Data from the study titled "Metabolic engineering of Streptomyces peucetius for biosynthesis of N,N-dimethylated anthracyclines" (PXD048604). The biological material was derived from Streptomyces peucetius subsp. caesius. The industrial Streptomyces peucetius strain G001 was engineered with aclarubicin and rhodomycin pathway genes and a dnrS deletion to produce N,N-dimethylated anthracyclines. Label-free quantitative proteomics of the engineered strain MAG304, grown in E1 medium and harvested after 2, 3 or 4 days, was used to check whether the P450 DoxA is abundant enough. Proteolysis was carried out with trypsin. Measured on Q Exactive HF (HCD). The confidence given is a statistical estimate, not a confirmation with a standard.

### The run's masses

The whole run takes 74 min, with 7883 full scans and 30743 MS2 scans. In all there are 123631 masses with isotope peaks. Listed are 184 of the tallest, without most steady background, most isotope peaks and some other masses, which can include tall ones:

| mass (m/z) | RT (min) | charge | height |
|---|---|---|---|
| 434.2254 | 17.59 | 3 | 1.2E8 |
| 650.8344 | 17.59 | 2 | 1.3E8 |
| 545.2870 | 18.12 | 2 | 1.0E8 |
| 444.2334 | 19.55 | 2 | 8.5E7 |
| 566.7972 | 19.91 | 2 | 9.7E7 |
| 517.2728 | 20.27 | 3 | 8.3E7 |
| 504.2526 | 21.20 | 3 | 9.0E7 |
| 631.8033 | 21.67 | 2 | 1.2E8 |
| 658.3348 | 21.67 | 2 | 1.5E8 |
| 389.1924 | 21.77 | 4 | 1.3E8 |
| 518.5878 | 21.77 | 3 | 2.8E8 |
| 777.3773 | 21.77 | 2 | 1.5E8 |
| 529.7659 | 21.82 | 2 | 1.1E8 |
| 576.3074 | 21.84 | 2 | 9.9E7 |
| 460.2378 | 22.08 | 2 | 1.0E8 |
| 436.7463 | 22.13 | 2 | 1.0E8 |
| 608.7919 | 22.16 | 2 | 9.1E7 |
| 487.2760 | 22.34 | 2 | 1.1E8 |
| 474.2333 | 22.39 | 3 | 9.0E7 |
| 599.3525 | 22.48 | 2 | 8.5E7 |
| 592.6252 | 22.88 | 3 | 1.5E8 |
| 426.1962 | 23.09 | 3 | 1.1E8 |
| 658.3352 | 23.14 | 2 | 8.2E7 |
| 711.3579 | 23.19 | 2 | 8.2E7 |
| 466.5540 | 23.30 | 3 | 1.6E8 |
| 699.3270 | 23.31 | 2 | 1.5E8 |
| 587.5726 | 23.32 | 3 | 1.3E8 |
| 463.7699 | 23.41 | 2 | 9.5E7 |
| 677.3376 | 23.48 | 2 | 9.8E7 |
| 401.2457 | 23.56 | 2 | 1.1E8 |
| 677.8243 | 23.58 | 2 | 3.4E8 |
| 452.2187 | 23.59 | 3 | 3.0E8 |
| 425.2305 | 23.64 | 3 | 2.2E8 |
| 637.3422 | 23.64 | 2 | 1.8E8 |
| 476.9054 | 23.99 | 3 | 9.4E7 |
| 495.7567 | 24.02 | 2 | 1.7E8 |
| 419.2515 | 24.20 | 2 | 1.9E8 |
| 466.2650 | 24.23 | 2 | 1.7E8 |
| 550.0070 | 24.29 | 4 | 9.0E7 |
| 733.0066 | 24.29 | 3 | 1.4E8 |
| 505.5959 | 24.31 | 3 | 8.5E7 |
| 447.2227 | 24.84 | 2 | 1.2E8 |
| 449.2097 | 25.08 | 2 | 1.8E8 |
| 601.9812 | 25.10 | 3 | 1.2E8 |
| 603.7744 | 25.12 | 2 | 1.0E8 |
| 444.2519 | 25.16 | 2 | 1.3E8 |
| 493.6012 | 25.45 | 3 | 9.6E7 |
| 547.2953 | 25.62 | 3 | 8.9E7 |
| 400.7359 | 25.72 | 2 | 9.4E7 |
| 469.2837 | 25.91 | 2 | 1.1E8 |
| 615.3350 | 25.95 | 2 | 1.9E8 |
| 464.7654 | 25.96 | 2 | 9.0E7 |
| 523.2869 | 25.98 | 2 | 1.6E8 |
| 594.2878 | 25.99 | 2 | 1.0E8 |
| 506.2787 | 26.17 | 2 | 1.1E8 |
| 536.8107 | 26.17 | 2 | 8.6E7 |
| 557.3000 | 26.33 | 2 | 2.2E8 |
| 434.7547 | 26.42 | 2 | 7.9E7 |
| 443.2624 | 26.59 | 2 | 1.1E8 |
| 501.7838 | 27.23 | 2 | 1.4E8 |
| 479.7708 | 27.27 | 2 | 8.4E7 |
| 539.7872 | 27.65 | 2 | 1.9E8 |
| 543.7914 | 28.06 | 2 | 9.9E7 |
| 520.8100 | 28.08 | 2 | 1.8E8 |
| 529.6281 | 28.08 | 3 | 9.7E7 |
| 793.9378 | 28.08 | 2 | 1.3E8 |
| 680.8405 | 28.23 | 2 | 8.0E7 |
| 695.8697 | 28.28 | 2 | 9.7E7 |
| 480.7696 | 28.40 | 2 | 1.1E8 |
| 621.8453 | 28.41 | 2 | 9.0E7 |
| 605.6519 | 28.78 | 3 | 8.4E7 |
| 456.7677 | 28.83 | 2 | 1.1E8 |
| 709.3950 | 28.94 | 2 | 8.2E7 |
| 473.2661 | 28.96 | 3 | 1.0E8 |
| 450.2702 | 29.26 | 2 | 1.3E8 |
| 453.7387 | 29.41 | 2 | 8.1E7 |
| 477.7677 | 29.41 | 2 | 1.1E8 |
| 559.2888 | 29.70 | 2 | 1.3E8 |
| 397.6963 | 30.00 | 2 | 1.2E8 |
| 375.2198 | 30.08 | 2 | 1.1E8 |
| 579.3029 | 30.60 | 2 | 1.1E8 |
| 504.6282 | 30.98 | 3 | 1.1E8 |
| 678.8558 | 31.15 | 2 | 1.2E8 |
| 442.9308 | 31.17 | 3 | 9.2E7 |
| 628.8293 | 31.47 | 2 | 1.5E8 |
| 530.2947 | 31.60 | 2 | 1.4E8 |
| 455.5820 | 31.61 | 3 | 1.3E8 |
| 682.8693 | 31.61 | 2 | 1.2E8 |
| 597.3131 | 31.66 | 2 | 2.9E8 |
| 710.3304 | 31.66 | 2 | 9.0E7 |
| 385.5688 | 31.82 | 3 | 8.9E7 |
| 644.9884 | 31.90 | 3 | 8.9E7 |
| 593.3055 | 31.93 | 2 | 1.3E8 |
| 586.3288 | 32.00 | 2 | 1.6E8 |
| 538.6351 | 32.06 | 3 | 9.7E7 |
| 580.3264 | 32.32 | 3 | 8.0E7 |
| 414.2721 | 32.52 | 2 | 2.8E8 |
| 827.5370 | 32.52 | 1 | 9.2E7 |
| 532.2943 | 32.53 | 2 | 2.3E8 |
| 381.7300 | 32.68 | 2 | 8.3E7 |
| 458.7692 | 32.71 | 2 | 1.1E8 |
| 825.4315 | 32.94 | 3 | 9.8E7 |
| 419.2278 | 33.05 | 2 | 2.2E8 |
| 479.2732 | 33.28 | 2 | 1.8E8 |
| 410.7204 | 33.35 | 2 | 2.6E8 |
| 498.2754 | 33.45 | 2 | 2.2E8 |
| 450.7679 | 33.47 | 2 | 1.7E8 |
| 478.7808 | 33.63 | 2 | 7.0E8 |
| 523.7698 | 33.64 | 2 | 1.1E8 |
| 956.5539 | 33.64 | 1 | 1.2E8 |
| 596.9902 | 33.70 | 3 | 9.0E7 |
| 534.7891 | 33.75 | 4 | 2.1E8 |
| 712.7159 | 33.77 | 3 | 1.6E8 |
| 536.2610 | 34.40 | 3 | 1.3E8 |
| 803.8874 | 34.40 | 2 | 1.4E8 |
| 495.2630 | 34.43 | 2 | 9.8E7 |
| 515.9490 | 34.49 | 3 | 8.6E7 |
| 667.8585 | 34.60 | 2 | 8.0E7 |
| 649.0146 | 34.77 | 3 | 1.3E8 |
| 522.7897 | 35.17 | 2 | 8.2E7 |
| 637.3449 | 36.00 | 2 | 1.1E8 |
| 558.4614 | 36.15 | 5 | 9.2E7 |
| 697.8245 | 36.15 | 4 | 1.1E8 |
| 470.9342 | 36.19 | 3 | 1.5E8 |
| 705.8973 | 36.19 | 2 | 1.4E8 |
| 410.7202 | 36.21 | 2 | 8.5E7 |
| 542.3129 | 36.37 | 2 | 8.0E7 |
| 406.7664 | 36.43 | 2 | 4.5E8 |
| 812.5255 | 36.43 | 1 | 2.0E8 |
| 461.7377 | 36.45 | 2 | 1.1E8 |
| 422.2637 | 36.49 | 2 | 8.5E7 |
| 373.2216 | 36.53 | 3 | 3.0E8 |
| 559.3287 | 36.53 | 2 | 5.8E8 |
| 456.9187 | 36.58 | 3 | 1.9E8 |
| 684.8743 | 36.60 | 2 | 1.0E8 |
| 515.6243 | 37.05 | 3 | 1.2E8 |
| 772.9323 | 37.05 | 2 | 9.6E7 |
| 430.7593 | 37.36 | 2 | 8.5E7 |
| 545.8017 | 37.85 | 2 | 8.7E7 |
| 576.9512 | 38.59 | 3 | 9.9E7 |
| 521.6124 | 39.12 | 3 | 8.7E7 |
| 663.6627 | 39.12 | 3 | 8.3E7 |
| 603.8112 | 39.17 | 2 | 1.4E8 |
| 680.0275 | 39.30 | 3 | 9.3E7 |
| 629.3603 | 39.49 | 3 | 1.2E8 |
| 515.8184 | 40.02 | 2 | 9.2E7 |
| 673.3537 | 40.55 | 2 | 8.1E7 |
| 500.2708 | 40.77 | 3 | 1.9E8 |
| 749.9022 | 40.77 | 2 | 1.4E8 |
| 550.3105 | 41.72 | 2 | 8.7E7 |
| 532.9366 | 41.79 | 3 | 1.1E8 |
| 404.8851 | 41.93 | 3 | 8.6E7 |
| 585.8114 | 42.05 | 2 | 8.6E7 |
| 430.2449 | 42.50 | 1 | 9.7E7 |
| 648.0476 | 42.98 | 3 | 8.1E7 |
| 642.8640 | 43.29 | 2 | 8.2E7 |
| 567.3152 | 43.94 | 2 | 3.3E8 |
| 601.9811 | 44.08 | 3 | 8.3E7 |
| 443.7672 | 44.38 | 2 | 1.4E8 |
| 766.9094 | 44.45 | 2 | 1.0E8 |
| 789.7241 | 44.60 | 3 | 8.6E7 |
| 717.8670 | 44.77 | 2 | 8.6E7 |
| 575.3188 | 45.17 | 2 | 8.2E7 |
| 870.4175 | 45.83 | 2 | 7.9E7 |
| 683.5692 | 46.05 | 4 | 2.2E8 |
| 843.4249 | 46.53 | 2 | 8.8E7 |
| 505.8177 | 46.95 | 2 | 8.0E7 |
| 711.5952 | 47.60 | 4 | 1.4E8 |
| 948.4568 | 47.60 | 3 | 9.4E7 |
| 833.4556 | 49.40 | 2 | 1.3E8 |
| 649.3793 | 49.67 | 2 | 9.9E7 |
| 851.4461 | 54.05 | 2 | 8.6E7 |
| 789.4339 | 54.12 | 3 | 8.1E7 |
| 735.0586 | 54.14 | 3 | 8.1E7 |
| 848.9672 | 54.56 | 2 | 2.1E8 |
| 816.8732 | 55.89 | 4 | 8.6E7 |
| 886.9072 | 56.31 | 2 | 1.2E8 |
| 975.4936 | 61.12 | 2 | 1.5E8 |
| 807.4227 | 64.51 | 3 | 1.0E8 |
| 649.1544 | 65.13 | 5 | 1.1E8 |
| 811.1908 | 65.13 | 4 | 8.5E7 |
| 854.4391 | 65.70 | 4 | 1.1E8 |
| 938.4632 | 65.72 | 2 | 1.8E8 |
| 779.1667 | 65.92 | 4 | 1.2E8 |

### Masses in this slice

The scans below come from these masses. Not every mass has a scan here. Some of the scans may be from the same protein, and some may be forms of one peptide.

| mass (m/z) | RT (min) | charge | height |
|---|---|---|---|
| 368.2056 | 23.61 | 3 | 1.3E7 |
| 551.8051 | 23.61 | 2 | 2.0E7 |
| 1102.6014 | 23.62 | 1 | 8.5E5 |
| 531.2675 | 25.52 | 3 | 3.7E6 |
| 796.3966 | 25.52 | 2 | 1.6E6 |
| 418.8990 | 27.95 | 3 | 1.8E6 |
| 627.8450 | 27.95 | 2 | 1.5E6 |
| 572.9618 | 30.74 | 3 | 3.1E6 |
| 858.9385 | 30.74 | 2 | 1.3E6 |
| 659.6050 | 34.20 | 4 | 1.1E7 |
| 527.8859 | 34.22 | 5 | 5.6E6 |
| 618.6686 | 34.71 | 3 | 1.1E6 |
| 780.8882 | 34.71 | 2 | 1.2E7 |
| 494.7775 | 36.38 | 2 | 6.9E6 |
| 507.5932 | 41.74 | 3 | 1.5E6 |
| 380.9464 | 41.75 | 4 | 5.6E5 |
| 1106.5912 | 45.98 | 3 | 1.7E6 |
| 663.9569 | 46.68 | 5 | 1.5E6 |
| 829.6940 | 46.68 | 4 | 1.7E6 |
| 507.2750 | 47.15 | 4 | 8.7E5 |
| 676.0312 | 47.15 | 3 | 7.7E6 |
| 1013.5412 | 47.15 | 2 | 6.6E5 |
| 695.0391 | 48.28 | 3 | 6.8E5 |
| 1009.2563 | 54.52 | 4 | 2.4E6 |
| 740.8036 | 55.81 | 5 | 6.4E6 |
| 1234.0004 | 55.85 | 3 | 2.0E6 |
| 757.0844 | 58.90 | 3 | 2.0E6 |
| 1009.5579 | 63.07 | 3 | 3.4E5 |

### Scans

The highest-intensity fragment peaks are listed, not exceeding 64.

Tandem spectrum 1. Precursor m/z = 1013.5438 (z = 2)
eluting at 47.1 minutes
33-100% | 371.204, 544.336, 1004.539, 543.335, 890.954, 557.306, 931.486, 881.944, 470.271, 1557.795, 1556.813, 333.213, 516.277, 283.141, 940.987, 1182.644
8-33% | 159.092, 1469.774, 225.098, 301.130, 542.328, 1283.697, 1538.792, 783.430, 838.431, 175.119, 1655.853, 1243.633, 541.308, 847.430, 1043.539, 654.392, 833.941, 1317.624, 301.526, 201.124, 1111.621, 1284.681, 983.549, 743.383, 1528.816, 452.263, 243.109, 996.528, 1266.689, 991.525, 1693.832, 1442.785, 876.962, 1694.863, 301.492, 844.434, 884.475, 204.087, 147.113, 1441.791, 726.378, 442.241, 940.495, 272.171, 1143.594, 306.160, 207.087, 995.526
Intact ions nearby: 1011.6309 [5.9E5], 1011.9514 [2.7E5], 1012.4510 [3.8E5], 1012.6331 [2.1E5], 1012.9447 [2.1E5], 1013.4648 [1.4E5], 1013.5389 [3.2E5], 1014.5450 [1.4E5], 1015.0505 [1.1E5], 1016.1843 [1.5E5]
Annotated peaks: y1 147.113, imm. W 159.092, internal TV 201.124, internal SH-H2O 207.087, internal SH 225.098, y3 333.213, b3 371.204, b4 442.241, y4-H2O 452.263, y4 470.271, b5 541.308, y5 557.306, b6 654.392, b14-H2O^2 726.378, y6 743.383, b7 783.430, b16-H2O^2 838.431, y7 844.434, b16^2 847.430, y17-H2O^2 876.962, b17-H2O^2 881.944, b8 884.475, b17^2 890.954, b18-H2O^2 931.486, b18^2 940.495, b9 983.549, precursor-H2O^2 1004.539, y10 1043.539, b11 1111.621, b12 1182.644, y12 1243.633, b13-NH3 1266.689, b13 1283.697, b14 1469.774, a15 1528.816, b15-H2O 1538.792, b15 1556.813, y16 1655.853
Candidates:
1. RVDAVIETVGAATWSHSVK - 0.99
Protein: Zinc-binding dehydrogenase (OGH68_24640, A0ABY6IEG9)

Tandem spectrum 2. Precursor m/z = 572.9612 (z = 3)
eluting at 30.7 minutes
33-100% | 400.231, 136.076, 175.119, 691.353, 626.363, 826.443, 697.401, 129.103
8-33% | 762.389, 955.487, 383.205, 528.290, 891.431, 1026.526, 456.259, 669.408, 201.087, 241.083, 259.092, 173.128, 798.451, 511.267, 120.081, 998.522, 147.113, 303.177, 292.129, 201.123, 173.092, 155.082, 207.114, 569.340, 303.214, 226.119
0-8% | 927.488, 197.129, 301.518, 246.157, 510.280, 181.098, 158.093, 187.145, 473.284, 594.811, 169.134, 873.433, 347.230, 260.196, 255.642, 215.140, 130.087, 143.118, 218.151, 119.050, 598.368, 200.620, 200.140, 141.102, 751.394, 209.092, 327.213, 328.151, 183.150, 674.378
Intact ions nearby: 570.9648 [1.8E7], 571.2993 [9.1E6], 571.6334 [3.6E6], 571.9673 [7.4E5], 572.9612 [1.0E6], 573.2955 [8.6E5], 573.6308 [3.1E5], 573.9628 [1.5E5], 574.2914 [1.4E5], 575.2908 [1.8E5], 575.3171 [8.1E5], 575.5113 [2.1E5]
Annotated peaks: imm. Y 136.076, internal PG 155.082, y1-NH3 158.093, internal EA-CO 173.092, y1 175.119, y4^2 200.620, internal EA 201.087, internal PGA 226.119, y2 246.157, y3 303.177, b3 327.213, y4-NH3 383.205, y4 400.231, b4 456.259, y5-H2O 511.267, b5 569.340, b11^2 594.811, a6 598.368, b6 626.363, a7 669.408, b7 697.401
Candidates:
1. RAVELGAQEAYEPGAR - 0.60
2. RAVELGAEQAYEPGAR - 0.35
Protein: Zinc-binding dehydrogenase (OGH68_24640, A0ABY6IEG9), if the peptide is right

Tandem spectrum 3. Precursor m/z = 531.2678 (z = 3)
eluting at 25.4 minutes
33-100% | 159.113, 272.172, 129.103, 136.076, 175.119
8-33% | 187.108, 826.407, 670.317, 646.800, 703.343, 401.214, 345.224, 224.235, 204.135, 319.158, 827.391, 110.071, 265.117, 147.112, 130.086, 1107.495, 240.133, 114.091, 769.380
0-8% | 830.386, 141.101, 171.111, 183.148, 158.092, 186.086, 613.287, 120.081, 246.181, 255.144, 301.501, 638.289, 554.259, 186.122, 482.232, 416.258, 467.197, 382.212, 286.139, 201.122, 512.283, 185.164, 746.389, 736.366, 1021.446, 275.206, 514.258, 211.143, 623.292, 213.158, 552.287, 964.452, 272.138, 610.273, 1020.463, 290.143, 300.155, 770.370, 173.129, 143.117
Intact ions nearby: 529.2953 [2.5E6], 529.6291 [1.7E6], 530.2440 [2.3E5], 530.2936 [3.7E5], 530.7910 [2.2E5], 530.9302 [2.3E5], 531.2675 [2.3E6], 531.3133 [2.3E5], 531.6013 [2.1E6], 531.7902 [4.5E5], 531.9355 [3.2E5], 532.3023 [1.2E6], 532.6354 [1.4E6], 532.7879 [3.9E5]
Annotated peaks: imm. H 110.071, internal IG-CO 143.117, y1-NH3 158.092, a2 159.113, internal IG 171.111, y1 175.119, internal VI-CO 185.164, internal GQ 186.086, b2 187.108, internal VI 213.158, y2-NH3 255.144, y2 272.172, y3 401.214, y9^2 482.232, y11^2 554.259, y5 613.287, y13-NH3^2 638.289, y13^2 646.800, y6 670.317, y14^2 703.343, y7 769.380, y8 826.407
Candidates:
1. SVIGQSGHGVGPDEPR - 0.99
Protein: Zinc-binding dehydrogenase (OGH68_24640, A0ABY6IEG9)

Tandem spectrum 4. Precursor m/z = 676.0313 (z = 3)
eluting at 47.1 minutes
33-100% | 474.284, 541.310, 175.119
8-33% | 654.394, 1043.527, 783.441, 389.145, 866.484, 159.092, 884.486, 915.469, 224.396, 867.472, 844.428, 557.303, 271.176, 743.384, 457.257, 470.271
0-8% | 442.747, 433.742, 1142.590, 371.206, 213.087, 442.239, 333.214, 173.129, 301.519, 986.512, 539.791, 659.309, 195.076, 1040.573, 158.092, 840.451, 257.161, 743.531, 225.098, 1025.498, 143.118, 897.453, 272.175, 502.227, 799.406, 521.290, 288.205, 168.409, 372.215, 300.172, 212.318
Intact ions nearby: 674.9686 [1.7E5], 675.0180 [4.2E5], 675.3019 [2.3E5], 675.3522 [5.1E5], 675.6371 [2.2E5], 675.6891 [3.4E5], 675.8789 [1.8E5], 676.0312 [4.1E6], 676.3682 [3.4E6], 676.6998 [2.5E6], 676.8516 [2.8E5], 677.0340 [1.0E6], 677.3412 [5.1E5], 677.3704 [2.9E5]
Same neutral mass as scan 1, at another charge and at about the same time. Recurring here: scan 1's b7, b8, y3, y4, y5, y6, y7 and y10.
Annotated peaks: imm. W 159.092, internal SH 225.098, y3 333.214, b3 371.206, b8-H2O^2 433.742, b4 442.239, b8^2 442.747, y4 470.271, b5 541.310, y5 557.303, b6 654.394, y6 743.384, b7 783.441, y7 844.428, b8-H2O 866.484, b8 884.486, y8-H2O 897.453, y8 915.469, y9 986.512, b10 1040.573, y10 1043.527, y11 1142.590
Candidates:
1. RVDAVIETVGAATWSHSVK - 0.99
Protein: Zinc-binding dehydrogenase (OGH68_24640, A0ABY6IEG9)

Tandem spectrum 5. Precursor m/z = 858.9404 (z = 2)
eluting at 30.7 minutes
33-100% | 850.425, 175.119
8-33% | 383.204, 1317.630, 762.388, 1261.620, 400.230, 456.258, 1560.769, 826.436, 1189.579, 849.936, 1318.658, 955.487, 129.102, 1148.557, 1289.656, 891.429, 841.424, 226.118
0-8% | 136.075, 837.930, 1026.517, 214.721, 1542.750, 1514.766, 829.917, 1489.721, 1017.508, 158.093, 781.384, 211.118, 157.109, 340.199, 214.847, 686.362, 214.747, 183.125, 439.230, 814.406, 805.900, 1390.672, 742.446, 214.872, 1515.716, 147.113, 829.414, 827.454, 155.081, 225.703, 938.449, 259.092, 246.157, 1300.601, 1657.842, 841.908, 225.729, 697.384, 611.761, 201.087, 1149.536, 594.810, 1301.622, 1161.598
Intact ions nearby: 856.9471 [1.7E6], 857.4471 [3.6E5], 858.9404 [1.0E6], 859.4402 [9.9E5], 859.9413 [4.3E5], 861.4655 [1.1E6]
Annotated peaks: imm. Y 136.075, internal PG 155.081, y1-H2O 157.109, y1-NH3 158.093, y1 175.119, internal EA 201.087, b2-NH3 211.118, internal PGA 226.118, y2 246.157, y4-NH3 383.204, y4 400.230, b4-NH3 439.230, b4 456.258, b11^2 594.810, precursor-H2O^2 849.936, precursor-NH3^2 850.425, y12 1261.620, a12 1289.656, b12-NH3 1300.601, b12 1317.630, y13 1390.672, y14 1489.721, a15 1514.766, b15 1542.750, y15 1560.769
Candidates:
1. RAVELGAQEAYEPGAR - 0.95
Protein: Zinc-binding dehydrogenase (OGH68_24640, A0ABY6IEG9)

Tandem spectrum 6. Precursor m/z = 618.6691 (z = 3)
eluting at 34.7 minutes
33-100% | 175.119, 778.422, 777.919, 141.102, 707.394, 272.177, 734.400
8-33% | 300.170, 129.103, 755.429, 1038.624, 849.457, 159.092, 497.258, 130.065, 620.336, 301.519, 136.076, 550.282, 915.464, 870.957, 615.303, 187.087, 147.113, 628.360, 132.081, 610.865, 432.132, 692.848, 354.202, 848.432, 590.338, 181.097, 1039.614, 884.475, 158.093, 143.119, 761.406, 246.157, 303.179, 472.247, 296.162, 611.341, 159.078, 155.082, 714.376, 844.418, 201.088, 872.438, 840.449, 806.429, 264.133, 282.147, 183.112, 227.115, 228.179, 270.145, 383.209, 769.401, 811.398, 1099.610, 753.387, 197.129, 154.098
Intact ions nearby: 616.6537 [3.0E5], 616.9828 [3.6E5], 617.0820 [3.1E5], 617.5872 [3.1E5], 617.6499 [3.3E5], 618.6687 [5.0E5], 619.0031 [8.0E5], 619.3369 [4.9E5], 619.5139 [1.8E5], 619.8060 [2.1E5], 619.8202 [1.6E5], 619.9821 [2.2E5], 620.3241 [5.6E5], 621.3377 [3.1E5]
Annotated peaks: y1-NH3 158.093, imm. W 159.092, y1 175.119, a2 272.177, b2 300.170, y2 303.179, y6^2 354.202, y4 497.258, y11^2 628.360, y6 707.394, y13^2 734.400, y7-NH3 761.406, y14-NH3^2 769.401, y14^2 777.919, y7 778.422, b15^2 840.449, y15^2 870.957, y10 1099.610
Candidates:
1. LWSPDRLHAAPLGHQR - 0.99

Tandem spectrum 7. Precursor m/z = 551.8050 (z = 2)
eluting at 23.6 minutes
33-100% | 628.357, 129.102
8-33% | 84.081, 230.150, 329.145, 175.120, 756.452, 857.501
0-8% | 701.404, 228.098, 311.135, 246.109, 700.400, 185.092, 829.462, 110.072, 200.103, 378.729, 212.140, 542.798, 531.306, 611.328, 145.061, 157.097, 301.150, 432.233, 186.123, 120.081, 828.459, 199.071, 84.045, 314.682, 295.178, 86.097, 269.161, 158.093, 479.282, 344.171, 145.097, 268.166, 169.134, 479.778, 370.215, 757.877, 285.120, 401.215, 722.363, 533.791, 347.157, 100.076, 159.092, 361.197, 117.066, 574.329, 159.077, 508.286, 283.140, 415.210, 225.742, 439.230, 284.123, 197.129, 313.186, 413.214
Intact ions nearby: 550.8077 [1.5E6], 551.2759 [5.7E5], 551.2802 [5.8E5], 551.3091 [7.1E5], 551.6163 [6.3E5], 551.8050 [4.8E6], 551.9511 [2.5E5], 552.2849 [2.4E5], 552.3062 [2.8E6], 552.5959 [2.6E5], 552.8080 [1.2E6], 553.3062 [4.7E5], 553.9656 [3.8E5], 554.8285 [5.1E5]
Annotated peaks: imm. K-NH3 84.081, a2 117.066, b2 145.061, y1-NH3 158.093, internal GT 159.077, imm. W 159.092, internal PV-CO 169.134, y1 175.120, internal PV 197.129, internal TK-H2O 212.140, b3-H2O 228.098, internal TK 230.150, b3 246.109, internal PVA 268.166, y5^2 314.682, b4-H2O 329.145, y2-NH3 344.171, b4 347.157, y2 361.197, y6-NH3^2 370.215, y6^2 378.729, y3-NH3 415.210, y3 432.233, y8^2 479.778, y9^2 508.286, y4 531.306, precursor-H2O^2 542.798, y5-NH3 611.328, y5 628.357, y6 756.452, y7 857.501
Candidates:
1. SGTTKPVAWR - 0.99

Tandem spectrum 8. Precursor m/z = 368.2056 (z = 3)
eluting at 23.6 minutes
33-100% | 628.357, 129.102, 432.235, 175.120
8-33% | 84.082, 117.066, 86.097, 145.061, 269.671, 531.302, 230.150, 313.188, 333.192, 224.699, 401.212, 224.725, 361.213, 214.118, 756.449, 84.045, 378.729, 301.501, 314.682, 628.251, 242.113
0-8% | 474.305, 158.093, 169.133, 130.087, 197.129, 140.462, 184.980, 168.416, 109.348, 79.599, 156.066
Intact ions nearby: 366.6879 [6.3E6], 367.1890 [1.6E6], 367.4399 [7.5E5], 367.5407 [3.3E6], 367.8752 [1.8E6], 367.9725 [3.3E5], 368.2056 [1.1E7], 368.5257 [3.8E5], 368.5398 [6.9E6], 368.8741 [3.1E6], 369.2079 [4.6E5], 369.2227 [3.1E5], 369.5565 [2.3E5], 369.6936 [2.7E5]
Same neutral mass as scan 7, at another charge and at about the same time. Shared peaks include that scan's b2, y1, y3, y4, y5, y5^2, y6 and y6^2.
Annotated peaks: imm. K-NH3 84.082, a2 117.066, b2 145.061, y1-NH3 158.093, internal PV-CO 169.133, y1 175.120, internal PV 197.129, internal TK 230.150, y5^2 314.682, y6^2 378.729, y3 432.235, y4 531.302, y5 628.357, y6 756.449
Candidates:
1. SGTTKPVAWR - 0.99

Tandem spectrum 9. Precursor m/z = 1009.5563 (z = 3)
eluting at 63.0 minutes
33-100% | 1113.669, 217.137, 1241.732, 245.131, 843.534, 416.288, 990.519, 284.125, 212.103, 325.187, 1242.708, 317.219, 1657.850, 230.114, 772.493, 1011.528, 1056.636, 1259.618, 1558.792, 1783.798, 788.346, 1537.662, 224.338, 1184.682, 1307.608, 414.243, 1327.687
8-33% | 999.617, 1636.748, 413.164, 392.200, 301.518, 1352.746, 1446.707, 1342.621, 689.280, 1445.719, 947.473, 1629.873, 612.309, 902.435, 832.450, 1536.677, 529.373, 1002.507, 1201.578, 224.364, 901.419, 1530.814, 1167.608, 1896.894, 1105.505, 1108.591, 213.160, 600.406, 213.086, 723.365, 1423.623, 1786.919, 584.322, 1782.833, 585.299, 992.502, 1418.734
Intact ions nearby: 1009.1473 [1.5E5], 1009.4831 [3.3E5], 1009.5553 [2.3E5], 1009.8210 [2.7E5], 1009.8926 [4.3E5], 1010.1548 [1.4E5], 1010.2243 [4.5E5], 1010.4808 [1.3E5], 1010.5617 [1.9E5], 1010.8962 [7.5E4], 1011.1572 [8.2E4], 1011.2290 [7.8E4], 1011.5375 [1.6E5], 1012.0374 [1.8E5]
Annotated peaks: internal VL 213.160, a2 217.137, b2 245.131, y3 317.219, b3 392.200, y4 416.288, y5 529.373, y6 600.406, b14^2 723.365, y8 772.493, y9 843.534, b9 990.519, y11 999.617, y12 1056.636, y13 1113.669, y14 1184.682, y15 1241.732, b12 1259.618, y16-NH3 1352.746, b14 1445.719, a15 1530.814, b15 1558.792, a16 1629.873, b16 1657.850
Candidates:
1. MLFTNAGVRPGDSVLVQGAGGGVATAAIVLGK - 0.99
Protein: Zinc-binding dehydrogenase (OGH68_24640, A0ABY6IEG9)

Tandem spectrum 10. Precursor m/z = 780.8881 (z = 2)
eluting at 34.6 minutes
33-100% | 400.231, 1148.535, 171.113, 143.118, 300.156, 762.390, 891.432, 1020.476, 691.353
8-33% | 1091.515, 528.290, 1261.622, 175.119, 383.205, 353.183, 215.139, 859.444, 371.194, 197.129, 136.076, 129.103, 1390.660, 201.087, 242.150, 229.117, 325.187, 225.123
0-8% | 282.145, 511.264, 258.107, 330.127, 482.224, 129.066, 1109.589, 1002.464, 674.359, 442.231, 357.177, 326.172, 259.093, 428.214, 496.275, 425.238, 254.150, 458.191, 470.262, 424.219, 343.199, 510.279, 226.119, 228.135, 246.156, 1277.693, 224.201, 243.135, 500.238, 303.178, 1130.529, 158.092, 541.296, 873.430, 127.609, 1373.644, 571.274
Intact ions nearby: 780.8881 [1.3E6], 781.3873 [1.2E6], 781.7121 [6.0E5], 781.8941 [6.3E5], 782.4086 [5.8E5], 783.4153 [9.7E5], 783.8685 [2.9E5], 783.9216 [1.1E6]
Against scan 5, this peptide measures about 156.10 Da lighter. Recurring here: that scan's y1, y2, y4, y12 and y13. Shifted by that mass: scan 5's b4 to 300.156 (b3 here).
Annotated peaks: internal GA 129.066, imm. Y 136.076, a2 143.118, y1-NH3 158.092, b2 171.113, y1 175.119, internal EA 201.087, internal EL-CO 215.139, internal EL-H2O 225.123, internal PGA 226.119, internal VE 229.117, internal LGA 242.150, internal EL 243.135, y2 246.156, internal QE 258.107, b3-H2O 282.145, b3 300.156, y3 303.178, internal ELGA 371.194, y4-NH3 383.205, y4 400.231, b5 470.262, y5-H2O 511.264, b6 541.296, y9-H2O 1002.464, y9 1020.476, y10 1091.515, y11-H2O 1130.529, y11 1148.535, y12 1261.622, y13-NH3 1373.644, y13 1390.660
Candidates:
1. AVELGAQEAYEPGAR - 0.70
2. AVELGAEQAYEPGAR - 0.25
Protein: Zinc-binding dehydrogenase (OGH68_24640, A0ABY6IEG9), if the peptide is right

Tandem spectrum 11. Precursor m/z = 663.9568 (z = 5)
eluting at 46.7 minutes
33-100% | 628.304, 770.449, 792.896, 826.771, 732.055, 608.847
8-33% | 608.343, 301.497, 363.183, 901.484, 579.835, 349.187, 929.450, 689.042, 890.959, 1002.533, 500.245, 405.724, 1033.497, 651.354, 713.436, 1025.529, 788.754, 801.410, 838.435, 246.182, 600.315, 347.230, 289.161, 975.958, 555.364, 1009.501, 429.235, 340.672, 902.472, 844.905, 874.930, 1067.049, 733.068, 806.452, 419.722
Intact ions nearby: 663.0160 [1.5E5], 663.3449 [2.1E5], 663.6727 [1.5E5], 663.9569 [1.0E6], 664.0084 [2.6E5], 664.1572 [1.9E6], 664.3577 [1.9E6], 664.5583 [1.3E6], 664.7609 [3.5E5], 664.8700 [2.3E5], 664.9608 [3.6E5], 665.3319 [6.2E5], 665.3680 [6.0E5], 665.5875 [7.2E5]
Annotated peaks: y2 246.182, y3 347.230, b6^2 363.183, b7^2 419.722, b4 500.245, y11^2 608.343, y11^2 M+1 608.847, b5 628.304, y18^3 651.354, y19^3 689.042, y20^3 732.055, y22^3 788.754, y23^3 826.771, b7 838.435, b16^2 902.472, b9 1009.501
Candidates:
1. IDRDQPLNGLELGERPAPEARPGWTTVTVK - 0.90
Protein: Zinc-binding dehydrogenase (OGH68_24640, A0ABY6IEG9)

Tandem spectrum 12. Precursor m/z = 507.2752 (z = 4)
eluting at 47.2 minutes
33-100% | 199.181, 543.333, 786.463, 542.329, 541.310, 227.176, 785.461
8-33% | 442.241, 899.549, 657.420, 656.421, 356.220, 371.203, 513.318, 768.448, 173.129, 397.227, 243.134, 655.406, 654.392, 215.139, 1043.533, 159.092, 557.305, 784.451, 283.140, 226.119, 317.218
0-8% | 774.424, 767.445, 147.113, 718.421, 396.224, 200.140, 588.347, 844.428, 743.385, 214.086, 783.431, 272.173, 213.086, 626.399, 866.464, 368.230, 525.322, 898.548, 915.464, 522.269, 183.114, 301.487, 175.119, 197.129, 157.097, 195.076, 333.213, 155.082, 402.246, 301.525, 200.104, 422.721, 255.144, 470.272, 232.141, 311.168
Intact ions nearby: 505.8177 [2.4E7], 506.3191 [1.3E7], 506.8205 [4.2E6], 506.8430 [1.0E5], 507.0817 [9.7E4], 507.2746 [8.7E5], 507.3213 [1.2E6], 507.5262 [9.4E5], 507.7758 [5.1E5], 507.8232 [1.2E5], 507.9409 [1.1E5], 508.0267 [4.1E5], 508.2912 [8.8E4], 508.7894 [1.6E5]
The same neutral mass as scan 4, in a different charge state and at about the same time. Shared peaks include that scan's b7, y3, y4, y5, y6, y7, y8 and y10.
Annotated peaks: y1 147.113, imm. W 159.092, y3 333.213, b3 371.203, y7^2 422.721, b4 442.241, y4 470.272, a5 513.318, y10^2 522.269, b5 541.310, y5 557.305, a6 626.399, b6 654.392, y6 743.385, b7 783.431, y7 844.428, b8-H2O 866.464, y8 915.464, y10 1043.533
Candidates:
1. RVDAVIETVGAATWSHSVK - 0.99
Protein: Zinc-binding dehydrogenase (OGH68_24640, A0ABY6IEG9)
Probable co-eluting peptide: LLEIPQGLK, 2+, precursor 505.82. Ions: b2 227.176, y3 317.218, b3 356.220, y5 542.329, y7 784.451

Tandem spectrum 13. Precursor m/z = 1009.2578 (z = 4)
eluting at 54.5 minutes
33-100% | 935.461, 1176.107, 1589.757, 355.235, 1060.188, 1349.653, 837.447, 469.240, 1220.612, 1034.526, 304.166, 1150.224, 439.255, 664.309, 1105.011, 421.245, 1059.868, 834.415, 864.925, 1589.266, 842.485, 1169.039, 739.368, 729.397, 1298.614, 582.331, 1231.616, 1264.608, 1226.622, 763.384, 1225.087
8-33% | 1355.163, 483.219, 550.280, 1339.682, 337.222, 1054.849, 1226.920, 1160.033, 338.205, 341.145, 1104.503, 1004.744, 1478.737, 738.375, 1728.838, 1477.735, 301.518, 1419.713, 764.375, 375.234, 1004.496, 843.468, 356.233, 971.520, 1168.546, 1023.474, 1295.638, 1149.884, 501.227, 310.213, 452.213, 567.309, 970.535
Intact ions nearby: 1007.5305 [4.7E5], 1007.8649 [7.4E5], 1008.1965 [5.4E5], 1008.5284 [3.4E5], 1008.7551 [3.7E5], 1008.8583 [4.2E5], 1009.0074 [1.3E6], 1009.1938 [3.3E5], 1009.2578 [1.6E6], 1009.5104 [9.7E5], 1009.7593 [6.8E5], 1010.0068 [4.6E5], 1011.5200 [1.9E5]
Annotated peaks: b3-H2O 337.222, b3-NH3 338.205, internal PEN 341.145, b3 355.235, y3 375.234, b4-NH3 439.255, internal PENK 469.240, b5-H2O 567.309, y5 664.309, internal PENKLF 729.397, b8-H2O 738.375, y12^2 739.368, y6 763.384, y7 834.415, b9-H2O 837.447, y15^2 864.925, y8 935.461, precursor-NH3^4 1004.496, precursor-NH3^4 M+1 1004.744, y9 1034.526, y27^3 1059.868, y19^2 1104.503, y19^2 M+1 1105.011, y31^3 1149.884, y31^3 M+1 1150.224, y20-NH3^2 1160.033, y20^2 1168.546, y20^2 M+1 1169.039, y10 1220.612, y21^2 1225.087, y22^2 1298.614, y11 1349.653, y23^2 1355.163, y12 1477.735, y12 M+1 1478.737, y27^2 1589.266, y27^2 M+1 1589.757, y15 1728.838
Candidates:
1. QLITEGGGVPENKLFIQYNSDGGHKEWVTAVC[Carbamidomethyl]ESIR with an M+2 precursor - 0.95

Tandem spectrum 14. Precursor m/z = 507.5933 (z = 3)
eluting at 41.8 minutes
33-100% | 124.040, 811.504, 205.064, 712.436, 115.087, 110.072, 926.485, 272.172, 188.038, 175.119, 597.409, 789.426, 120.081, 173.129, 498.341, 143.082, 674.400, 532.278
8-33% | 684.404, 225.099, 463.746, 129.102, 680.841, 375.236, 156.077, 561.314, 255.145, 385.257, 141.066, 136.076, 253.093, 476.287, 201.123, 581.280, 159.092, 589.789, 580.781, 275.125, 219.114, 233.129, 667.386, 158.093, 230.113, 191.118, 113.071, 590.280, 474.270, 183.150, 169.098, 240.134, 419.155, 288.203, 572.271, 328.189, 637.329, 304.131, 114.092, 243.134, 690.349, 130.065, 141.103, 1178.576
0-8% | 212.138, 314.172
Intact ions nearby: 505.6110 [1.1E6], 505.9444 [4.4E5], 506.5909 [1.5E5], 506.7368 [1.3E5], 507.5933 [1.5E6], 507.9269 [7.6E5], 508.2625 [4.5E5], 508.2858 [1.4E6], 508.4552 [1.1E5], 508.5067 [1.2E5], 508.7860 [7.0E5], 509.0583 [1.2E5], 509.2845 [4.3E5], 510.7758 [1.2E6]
Annotated peaks: imm. H 110.072, a2 115.087, b2 143.082, y1-NH3 158.093, imm. W 159.092, y1 175.119, b3 230.113, y2 288.203, y3 375.236, y7^2 463.746, y8^2 532.278, y4 561.314, y9-H2O^2 580.781, y9-NH3^2 581.280, y9^2 589.789, y10-H2O^2 637.329, y5 674.400, y11-H2O^2 680.841, y6 789.426, y7 926.485, y9 1178.576
Candidates:
1. AASLN[Deamidated]HHDLWSLR - 0.99
Protein: Zinc-binding dehydrogenase (OGH68_24640, A0ABY6IEG9)

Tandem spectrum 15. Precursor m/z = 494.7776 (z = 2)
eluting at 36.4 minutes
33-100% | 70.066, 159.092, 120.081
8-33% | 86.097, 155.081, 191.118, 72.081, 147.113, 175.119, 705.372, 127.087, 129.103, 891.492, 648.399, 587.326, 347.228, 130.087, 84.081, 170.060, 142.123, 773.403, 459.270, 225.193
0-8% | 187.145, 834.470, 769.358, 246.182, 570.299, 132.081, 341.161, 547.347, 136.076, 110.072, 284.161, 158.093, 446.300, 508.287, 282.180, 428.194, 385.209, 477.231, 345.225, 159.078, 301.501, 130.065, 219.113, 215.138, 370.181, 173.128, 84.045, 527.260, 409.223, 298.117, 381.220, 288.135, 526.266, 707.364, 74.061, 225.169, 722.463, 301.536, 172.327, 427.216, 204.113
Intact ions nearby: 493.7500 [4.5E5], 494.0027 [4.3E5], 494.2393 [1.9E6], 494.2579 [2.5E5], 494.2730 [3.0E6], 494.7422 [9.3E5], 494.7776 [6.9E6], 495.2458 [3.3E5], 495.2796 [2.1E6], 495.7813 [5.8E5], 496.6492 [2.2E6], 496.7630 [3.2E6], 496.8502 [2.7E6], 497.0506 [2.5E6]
Annotated peaks: imm. P 70.066, imm. V 72.081, imm. T 74.061, imm. K-NH3 84.081, a2 127.087, y1-H2O 129.103, y1-NH3 130.087, y1 147.113, b2 155.081, imm. W 159.092, y4-NH3^2 215.138, y2 246.182, internal WT 288.135, b3 341.161, y3 347.228, y7-NH3^2 409.223, y4 446.300, y5 547.347, y6 648.399, y7 834.470, y8 891.492
Candidates:
1. PGWTTVTVK - 0.99
Protein: Zinc-binding dehydrogenase (OGH68_24640, A0ABY6IEG9)

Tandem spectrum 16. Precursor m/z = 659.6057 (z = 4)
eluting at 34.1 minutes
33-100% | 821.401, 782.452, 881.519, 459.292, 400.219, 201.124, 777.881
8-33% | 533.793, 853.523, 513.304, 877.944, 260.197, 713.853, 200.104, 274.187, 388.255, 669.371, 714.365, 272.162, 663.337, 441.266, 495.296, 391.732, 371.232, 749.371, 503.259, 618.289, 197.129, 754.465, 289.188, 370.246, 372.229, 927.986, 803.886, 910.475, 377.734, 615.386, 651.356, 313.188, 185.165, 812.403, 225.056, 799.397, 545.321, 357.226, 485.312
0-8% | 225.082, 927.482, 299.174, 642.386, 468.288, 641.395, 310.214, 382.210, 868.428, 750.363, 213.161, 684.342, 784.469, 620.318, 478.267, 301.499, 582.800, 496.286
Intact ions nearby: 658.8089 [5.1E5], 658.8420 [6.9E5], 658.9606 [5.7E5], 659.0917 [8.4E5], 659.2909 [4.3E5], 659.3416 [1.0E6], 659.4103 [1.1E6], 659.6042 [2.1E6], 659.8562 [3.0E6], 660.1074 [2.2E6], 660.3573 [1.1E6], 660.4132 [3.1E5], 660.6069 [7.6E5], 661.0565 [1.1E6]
Annotated peaks: internal LV-CO 185.165, b2 201.124, internal LV 213.161, internal GTL 272.162, b3 357.226, internal GTLV 371.232, y3-NH3 372.229, b8^2 391.732, b9^2 441.266, y9^2 533.793, y10-NH3^2 582.800, b7-H2O 651.356, y12^2 663.337, b7 669.371, y13^2 713.853, y14^2 749.371, y15^2 777.881, b8 782.452, y16-H2O^2 812.403, y16^2 821.401, a9 853.523, y17^2 877.944, b9 881.519, y8 910.475, y18^2 927.482, y18^2 M+1 927.986
Candidates:
1. SLRPGGTLVISGATSGDRPSHAELTR - 0.65
2. SLRPGGTIVISGATSGDRPSHAELTR - 0.25
Protein: Zinc-binding dehydrogenase (OGH68_24640, A0ABY6IEG9)

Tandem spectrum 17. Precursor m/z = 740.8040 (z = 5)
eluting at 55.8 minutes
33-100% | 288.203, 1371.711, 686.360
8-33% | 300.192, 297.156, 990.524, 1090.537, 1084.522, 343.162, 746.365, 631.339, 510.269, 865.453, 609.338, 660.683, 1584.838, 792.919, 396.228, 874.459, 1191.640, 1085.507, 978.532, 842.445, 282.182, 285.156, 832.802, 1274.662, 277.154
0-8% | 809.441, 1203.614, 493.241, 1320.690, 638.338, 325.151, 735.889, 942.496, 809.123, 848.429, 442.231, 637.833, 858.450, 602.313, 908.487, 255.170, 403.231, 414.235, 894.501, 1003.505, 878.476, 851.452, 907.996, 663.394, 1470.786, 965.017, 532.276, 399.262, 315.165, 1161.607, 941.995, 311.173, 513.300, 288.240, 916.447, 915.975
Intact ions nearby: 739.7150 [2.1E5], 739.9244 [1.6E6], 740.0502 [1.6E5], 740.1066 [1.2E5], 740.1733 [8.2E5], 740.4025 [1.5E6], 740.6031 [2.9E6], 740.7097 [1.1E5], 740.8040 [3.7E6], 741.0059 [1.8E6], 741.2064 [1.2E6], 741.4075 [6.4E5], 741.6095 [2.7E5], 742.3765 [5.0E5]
Annotated peaks: b3-H2O 282.182, internal GIN 285.156, y2 288.203, internal PGAA 297.156, b3 300.192, internal NVP 311.173, internal VEGG 343.162, b4 399.262, y3 403.231, internal PGAAVN 510.269, y4 532.276, y10^2 602.313, y17^3 609.338, y5 631.339, y11^2 637.833, y11^2 M+1 638.338, y19^3 660.683, y12^2 686.360, y13^2 735.889, y6 746.365, y14^2 792.919, y15^2 842.445, b17-NH3^2 851.452, y7 874.459, b18^2 908.487, y18^2 941.995, y18^2 M+1 942.496, y19^2 990.524, y8 1003.505, y9 1090.537, y10 1203.614, y11 1274.662, y12 1371.711, y13 1470.786, y14 1584.838
Candidates:
1. SIVVEGGVISDHKGINLPGAAVNVPALSEKDVEDLR with an M+2 precursor - 0.95

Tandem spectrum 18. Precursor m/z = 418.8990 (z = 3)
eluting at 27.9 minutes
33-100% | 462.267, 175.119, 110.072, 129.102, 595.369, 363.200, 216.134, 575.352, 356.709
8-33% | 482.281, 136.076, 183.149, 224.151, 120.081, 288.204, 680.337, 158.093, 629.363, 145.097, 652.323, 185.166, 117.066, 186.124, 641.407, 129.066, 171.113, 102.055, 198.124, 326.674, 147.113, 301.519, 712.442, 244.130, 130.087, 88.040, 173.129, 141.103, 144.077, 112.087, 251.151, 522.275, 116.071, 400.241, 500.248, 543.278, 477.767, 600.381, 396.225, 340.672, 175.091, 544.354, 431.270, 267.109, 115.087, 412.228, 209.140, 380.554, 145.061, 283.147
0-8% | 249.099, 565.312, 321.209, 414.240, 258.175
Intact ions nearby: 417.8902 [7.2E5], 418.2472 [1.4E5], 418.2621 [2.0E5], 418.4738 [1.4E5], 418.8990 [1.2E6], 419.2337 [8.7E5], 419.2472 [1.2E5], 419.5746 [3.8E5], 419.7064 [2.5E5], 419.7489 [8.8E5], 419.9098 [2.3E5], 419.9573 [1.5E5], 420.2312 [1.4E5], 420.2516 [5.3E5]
Annotated peaks: a1 88.040, imm. E 102.055, imm. H 110.072, imm. R-NH3 112.087, a2 145.061, y1-NH3 158.093, y1 175.119, b6^2 340.672, y6^2 356.709, y3 363.200, y10^3 380.554, b4-H2O 396.225, y7-H2O^2 412.228, b4 414.240, y4 462.267, b5 543.278, y5 575.352, b6 680.337
Candidates:
1. DGKLEHLVSTR - 0.99

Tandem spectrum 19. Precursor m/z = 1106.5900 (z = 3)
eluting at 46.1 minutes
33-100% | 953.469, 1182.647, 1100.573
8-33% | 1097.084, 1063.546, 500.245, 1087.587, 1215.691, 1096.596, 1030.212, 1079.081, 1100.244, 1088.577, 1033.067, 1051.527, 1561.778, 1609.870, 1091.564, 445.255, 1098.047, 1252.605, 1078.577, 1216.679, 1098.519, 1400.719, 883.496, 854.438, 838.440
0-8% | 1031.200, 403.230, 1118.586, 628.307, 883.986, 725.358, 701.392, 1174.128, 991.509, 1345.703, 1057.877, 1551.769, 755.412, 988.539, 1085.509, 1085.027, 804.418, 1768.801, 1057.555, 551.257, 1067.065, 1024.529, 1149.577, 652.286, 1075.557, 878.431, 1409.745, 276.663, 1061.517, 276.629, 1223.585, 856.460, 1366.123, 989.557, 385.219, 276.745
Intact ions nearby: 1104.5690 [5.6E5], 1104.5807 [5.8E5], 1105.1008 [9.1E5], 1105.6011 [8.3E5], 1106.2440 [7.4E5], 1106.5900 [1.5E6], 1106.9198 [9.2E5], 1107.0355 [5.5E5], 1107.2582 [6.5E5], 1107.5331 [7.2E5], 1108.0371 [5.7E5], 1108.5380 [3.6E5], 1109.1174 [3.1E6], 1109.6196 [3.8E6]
Annotated peaks: b3 385.219, b4 500.245, b5 628.307, b6 725.358, b7 838.440, b15^2 854.438, y16^2 883.496, b8 953.469, y9 988.539, y28^3 1030.212, y19^2 1033.067, b19^2 1051.527, y20-H2O^2 1088.577, precursor-H2O^3 1100.244, precursor-NH3^3 1100.573, y22-NH3^2 1174.128, y22^2 1182.647, y11 1215.691, b11 1252.605, y26-NH3^2 1400.719, b14 1551.769, y15 1609.870
Candidates:
1. IDRDQPLN[Deamidated]GLELGERPAPEARPGWTTVTVK with an M+1 precursor - 0.90
Protein: Zinc-binding dehydrogenase (OGH68_24640, A0ABY6IEG9)

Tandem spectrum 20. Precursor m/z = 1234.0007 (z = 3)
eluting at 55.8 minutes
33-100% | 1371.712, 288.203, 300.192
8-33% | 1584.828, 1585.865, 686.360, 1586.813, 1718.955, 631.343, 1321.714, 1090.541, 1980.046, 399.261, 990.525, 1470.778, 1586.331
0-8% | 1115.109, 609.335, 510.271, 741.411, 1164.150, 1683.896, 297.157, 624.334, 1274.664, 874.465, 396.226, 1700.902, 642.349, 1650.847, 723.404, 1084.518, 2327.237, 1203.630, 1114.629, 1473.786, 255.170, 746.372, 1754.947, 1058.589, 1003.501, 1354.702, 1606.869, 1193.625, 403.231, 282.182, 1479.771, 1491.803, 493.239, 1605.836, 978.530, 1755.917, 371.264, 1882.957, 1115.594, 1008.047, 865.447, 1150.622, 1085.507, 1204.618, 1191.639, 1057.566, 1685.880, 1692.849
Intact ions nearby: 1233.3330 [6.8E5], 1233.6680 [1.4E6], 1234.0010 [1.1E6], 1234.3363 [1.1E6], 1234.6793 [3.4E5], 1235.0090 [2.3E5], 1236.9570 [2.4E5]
Annotated peaks: b3-H2O 282.182, y2 288.203, internal PGAA 297.157, b3 300.192, a4 371.264, internal PGAAV 396.226, b4 399.261, y3 403.231, internal PGAAVN 510.271, b7-H2O 624.334, y5 631.343, b7 642.349, y12^2 686.360, b8-H2O 723.404, b8 741.411, y6 746.372, y7 874.465, y19^2 990.525, y8 1003.501, b21^2 1008.047, b22^2 1057.566, y9 1090.541, b24^2 1164.150, b12 1193.625, y10 1203.630, y11 1274.664, b13 1321.714, y12-NH3 1354.702, y12 1371.712, y13 1470.778, b15-H2O 1473.786, b15 1491.803, y14 1584.828, y31^2 1585.865, b16 1605.836, y15 1683.896, b17-H2O 1700.902, b17 1718.955, y16 1754.947, y18 1882.957, y19 1980.046, b24 2327.237
Candidates:
1. SIVVEGGVISDHKGINLPGAAVNVPALSEKDVEDLR with an M+2 precursor - 0.98

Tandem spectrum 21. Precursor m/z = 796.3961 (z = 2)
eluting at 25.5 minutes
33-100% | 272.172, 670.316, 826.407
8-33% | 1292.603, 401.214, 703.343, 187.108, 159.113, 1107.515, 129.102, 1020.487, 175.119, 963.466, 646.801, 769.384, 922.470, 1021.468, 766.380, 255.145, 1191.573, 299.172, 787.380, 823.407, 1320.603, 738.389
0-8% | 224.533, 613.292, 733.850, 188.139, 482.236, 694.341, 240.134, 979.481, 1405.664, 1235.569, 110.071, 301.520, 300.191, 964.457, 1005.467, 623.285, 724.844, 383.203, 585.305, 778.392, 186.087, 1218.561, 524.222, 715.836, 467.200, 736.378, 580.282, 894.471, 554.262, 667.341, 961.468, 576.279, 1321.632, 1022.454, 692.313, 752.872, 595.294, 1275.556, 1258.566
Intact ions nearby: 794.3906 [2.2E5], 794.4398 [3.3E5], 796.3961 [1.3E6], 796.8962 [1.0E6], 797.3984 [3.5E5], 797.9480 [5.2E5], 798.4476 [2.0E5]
The same neutral mass as scan 3, at another charge and at about the same time. The peaks in common include that scan's y5, y6, y7, y8, y9^2, y11^2, y13^2 and y14^2.
Annotated peaks: imm. H 110.071, a2 159.113, y1 175.119, internal GQ 186.087, b2 187.108, y2-NH3 255.145, y2 272.172, internal IGQ 299.172, b3 300.191, y3-H2O 383.203, y3 401.214, y9^2 482.236, y11^2 554.262, y5 613.292, y13^2 646.801, y6 670.316, y14-H2O^2 694.341, y14^2 703.343, a8 738.389, y15^2 752.872, b8 766.380, y7 769.384, precursor-H2O^2 787.380, b9 823.407, y8 826.407, b10 922.470, y9 963.466, y10 1020.487, y11 1107.515, b13 1191.573, y12-NH3 1218.561, y12 1235.569, y13-NH3 1275.556, y13 1292.603, b14 1320.603, y14 1405.664
Candidates:
1. SVIGQSGHGVGPDEPR - 0.99
Protein: Zinc-binding dehydrogenase (OGH68_24640, A0ABY6IEG9)

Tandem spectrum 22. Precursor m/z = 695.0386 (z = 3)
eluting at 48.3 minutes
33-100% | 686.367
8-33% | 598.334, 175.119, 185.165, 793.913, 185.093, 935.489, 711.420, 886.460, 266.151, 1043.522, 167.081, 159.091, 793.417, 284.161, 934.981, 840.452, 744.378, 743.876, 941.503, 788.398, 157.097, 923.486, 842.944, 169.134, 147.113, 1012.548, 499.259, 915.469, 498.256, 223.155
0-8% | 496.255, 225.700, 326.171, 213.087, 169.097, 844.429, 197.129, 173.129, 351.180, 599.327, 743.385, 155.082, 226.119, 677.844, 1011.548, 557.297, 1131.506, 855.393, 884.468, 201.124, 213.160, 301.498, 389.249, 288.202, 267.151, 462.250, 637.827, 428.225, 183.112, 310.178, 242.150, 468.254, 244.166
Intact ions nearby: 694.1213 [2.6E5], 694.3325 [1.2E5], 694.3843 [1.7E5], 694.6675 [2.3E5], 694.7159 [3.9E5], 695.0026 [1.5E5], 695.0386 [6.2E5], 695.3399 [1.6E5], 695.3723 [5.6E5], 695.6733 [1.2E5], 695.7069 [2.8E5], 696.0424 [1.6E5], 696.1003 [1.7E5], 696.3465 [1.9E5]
Compared with scan 1, this peptide measures about 57.02 Da heavier. Recurring here: that scan's y1, y5, y6, y7 and y10. Shifted by that mass: that scan's b3 to 428.225, b4 to 499.259, b5 to 598.334, b6 to 711.420, b7 to 840.452.
Annotated peaks: y1 147.113, imm. W 159.091, b3 428.225, b8-H2O^2 462.250, b4 499.259, y5 557.297, b5 598.334, y13-H2O^2 677.844, b6 711.420, y6 743.385, b7 840.452, y7 844.429, y8 915.469, b8-H2O 923.486, y18^2 935.489, b8 941.503, y10 1043.522
Candidates:
1. [Carbamidomethyl]-RVDAVIETVGAATWSHSVK - 0.85
Protein: Zinc-binding dehydrogenase (OGH68_24640, A0ABY6IEG9)

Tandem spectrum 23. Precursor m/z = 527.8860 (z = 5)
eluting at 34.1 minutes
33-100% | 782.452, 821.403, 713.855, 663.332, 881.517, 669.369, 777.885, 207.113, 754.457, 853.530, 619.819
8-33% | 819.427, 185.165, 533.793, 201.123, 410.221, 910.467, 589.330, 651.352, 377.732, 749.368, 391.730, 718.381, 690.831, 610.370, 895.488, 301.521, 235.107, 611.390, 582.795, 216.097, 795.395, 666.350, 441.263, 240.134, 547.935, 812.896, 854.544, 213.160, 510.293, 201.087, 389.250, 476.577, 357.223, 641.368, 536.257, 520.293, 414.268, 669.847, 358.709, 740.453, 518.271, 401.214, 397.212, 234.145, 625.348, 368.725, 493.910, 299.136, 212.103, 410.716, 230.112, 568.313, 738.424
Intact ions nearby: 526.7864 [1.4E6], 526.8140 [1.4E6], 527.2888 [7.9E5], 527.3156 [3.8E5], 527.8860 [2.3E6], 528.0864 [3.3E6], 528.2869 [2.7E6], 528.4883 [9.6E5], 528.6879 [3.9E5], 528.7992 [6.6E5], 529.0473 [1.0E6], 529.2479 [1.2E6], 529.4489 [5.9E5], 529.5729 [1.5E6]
Annotated peaks: internal LV-CO 185.165, internal AE 201.087, b2 201.123, internal PGG 212.103, internal LV 213.160, internal GGT 216.097, internal GAT 230.112, b3 357.223, y3 389.250, b8^2 391.730, b9^2 441.263, y9^2 533.793, y16^3 547.935, y10-NH3^2 582.795, y5 589.330, y11^2 619.819, a7 641.368, b7-H2O 651.352, y12^2 663.332, b7 669.369, y13^2 713.855, y14^2 749.368, a8 754.457, y15^2 777.885, b8 782.452, y16-NH3^2 812.896, y16^2 821.403, a9 853.530, b9 881.517, y8 910.467
Candidates:
1. SLRPGGTLVISGATSGDRPSHAELTR - 0.70
2. SLRPGGTIVISGATSGDRPSHAELTR - 0.25
Protein: Zinc-binding dehydrogenase (OGH68_24640, A0ABY6IEG9)

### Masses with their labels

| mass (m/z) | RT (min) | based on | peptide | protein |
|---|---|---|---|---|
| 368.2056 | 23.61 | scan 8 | SGTTKPVAWR | - |
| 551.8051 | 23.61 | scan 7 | SGTTKPVAWR | - |
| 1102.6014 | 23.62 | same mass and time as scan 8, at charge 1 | SGTTKPVAWR | - |
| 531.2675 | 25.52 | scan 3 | SVIGQSGHGVGPDEPR | Zinc-binding dehydrogenase (A0ABY6IEG9) |
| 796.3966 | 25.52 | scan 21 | SVIGQSGHGVGPDEPR | Zinc-binding dehydrogenase (A0ABY6IEG9) |
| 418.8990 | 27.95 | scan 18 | DGKLEHLVSTR | - |
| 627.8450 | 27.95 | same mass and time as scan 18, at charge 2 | DGKLEHLVSTR | - |
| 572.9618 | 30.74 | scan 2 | RAVELGAQEAYEPGAR (uncertain) | Zinc-binding dehydrogenase (A0ABY6IEG9), if the peptide is right |
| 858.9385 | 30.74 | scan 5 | RAVELGAQEAYEPGAR | Zinc-binding dehydrogenase (A0ABY6IEG9) |
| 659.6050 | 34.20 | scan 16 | SLRPGGTLVISGATSGDRPSHAELTR (I or L uncertain) | Zinc-binding dehydrogenase (A0ABY6IEG9) |
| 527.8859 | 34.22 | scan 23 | SLRPGGTLVISGATSGDRPSHAELTR (I or L uncertain) | Zinc-binding dehydrogenase (A0ABY6IEG9) |
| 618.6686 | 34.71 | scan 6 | LWSPDRLHAAPLGHQR | - |
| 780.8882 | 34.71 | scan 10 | AVELGAQEAYEPGAR (uncertain) | Zinc-binding dehydrogenase (A0ABY6IEG9), if the peptide is right |
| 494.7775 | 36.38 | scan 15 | PGWTTVTVK | Zinc-binding dehydrogenase (A0ABY6IEG9) |
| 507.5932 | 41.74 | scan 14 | AASLN[Deamidated]HHDLWSLR | Zinc-binding dehydrogenase (A0ABY6IEG9) |
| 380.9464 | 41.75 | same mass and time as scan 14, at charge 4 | AASLN[Deamidated]HHDLWSLR | Zinc-binding dehydrogenase (A0ABY6IEG9) |
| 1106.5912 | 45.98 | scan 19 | IDRDQPLN[Deamidated]GLELGERPAPEARPGWTTVTVK with an M+1 precursor | Zinc-binding dehydrogenase (A0ABY6IEG9) |
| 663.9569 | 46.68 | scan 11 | IDRDQPLNGLELGERPAPEARPGWTTVTVK | Zinc-binding dehydrogenase (A0ABY6IEG9) |
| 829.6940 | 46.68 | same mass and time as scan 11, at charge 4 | IDRDQPLNGLELGERPAPEARPGWTTVTVK | Zinc-binding dehydrogenase (A0ABY6IEG9) |
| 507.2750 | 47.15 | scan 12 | RVDAVIETVGAATWSHSVK | Zinc-binding dehydrogenase (A0ABY6IEG9) |
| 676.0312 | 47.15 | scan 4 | RVDAVIETVGAATWSHSVK | Zinc-binding dehydrogenase (A0ABY6IEG9) |
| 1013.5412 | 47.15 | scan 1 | RVDAVIETVGAATWSHSVK | Zinc-binding dehydrogenase (A0ABY6IEG9) |
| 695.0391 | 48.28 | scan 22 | [Carbamidomethyl]-RVDAVIETVGAATWSHSVK | Zinc-binding dehydrogenase (A0ABY6IEG9) |
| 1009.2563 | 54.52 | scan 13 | QLITEGGGVPENKLFIQYNSDGGHKEWVTAVC[Carbamidomethyl]ESIR with an M+2 precursor | - |
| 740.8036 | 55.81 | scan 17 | SIVVEGGVISDHKGINLPGAAVNVPALSEKDVEDLR with an M+2 precursor | - |
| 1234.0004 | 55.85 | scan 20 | SIVVEGGVISDHKGINLPGAAVNVPALSEKDVEDLR with an M+2 precursor | - |
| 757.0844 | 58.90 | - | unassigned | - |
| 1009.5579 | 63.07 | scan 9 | MLFTNAGVRPGDSVLVQGAGGGVATAAIVLGK | Zinc-binding dehydrogenase (A0ABY6IEG9) |

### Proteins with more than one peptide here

- Scans 1, 3, 4, 5, 9, 11, 12, 14, 15, 16, 19, 21, 22 and 23: 8 peptides of Zinc-binding dehydrogenase (OGH68_24640, A0ABY6IEG9). These scans cover residues 9-51, 82-97, 144-175, 193-208 and 212-256 of its 321 residues. Scans 2 and 10 may belong here too.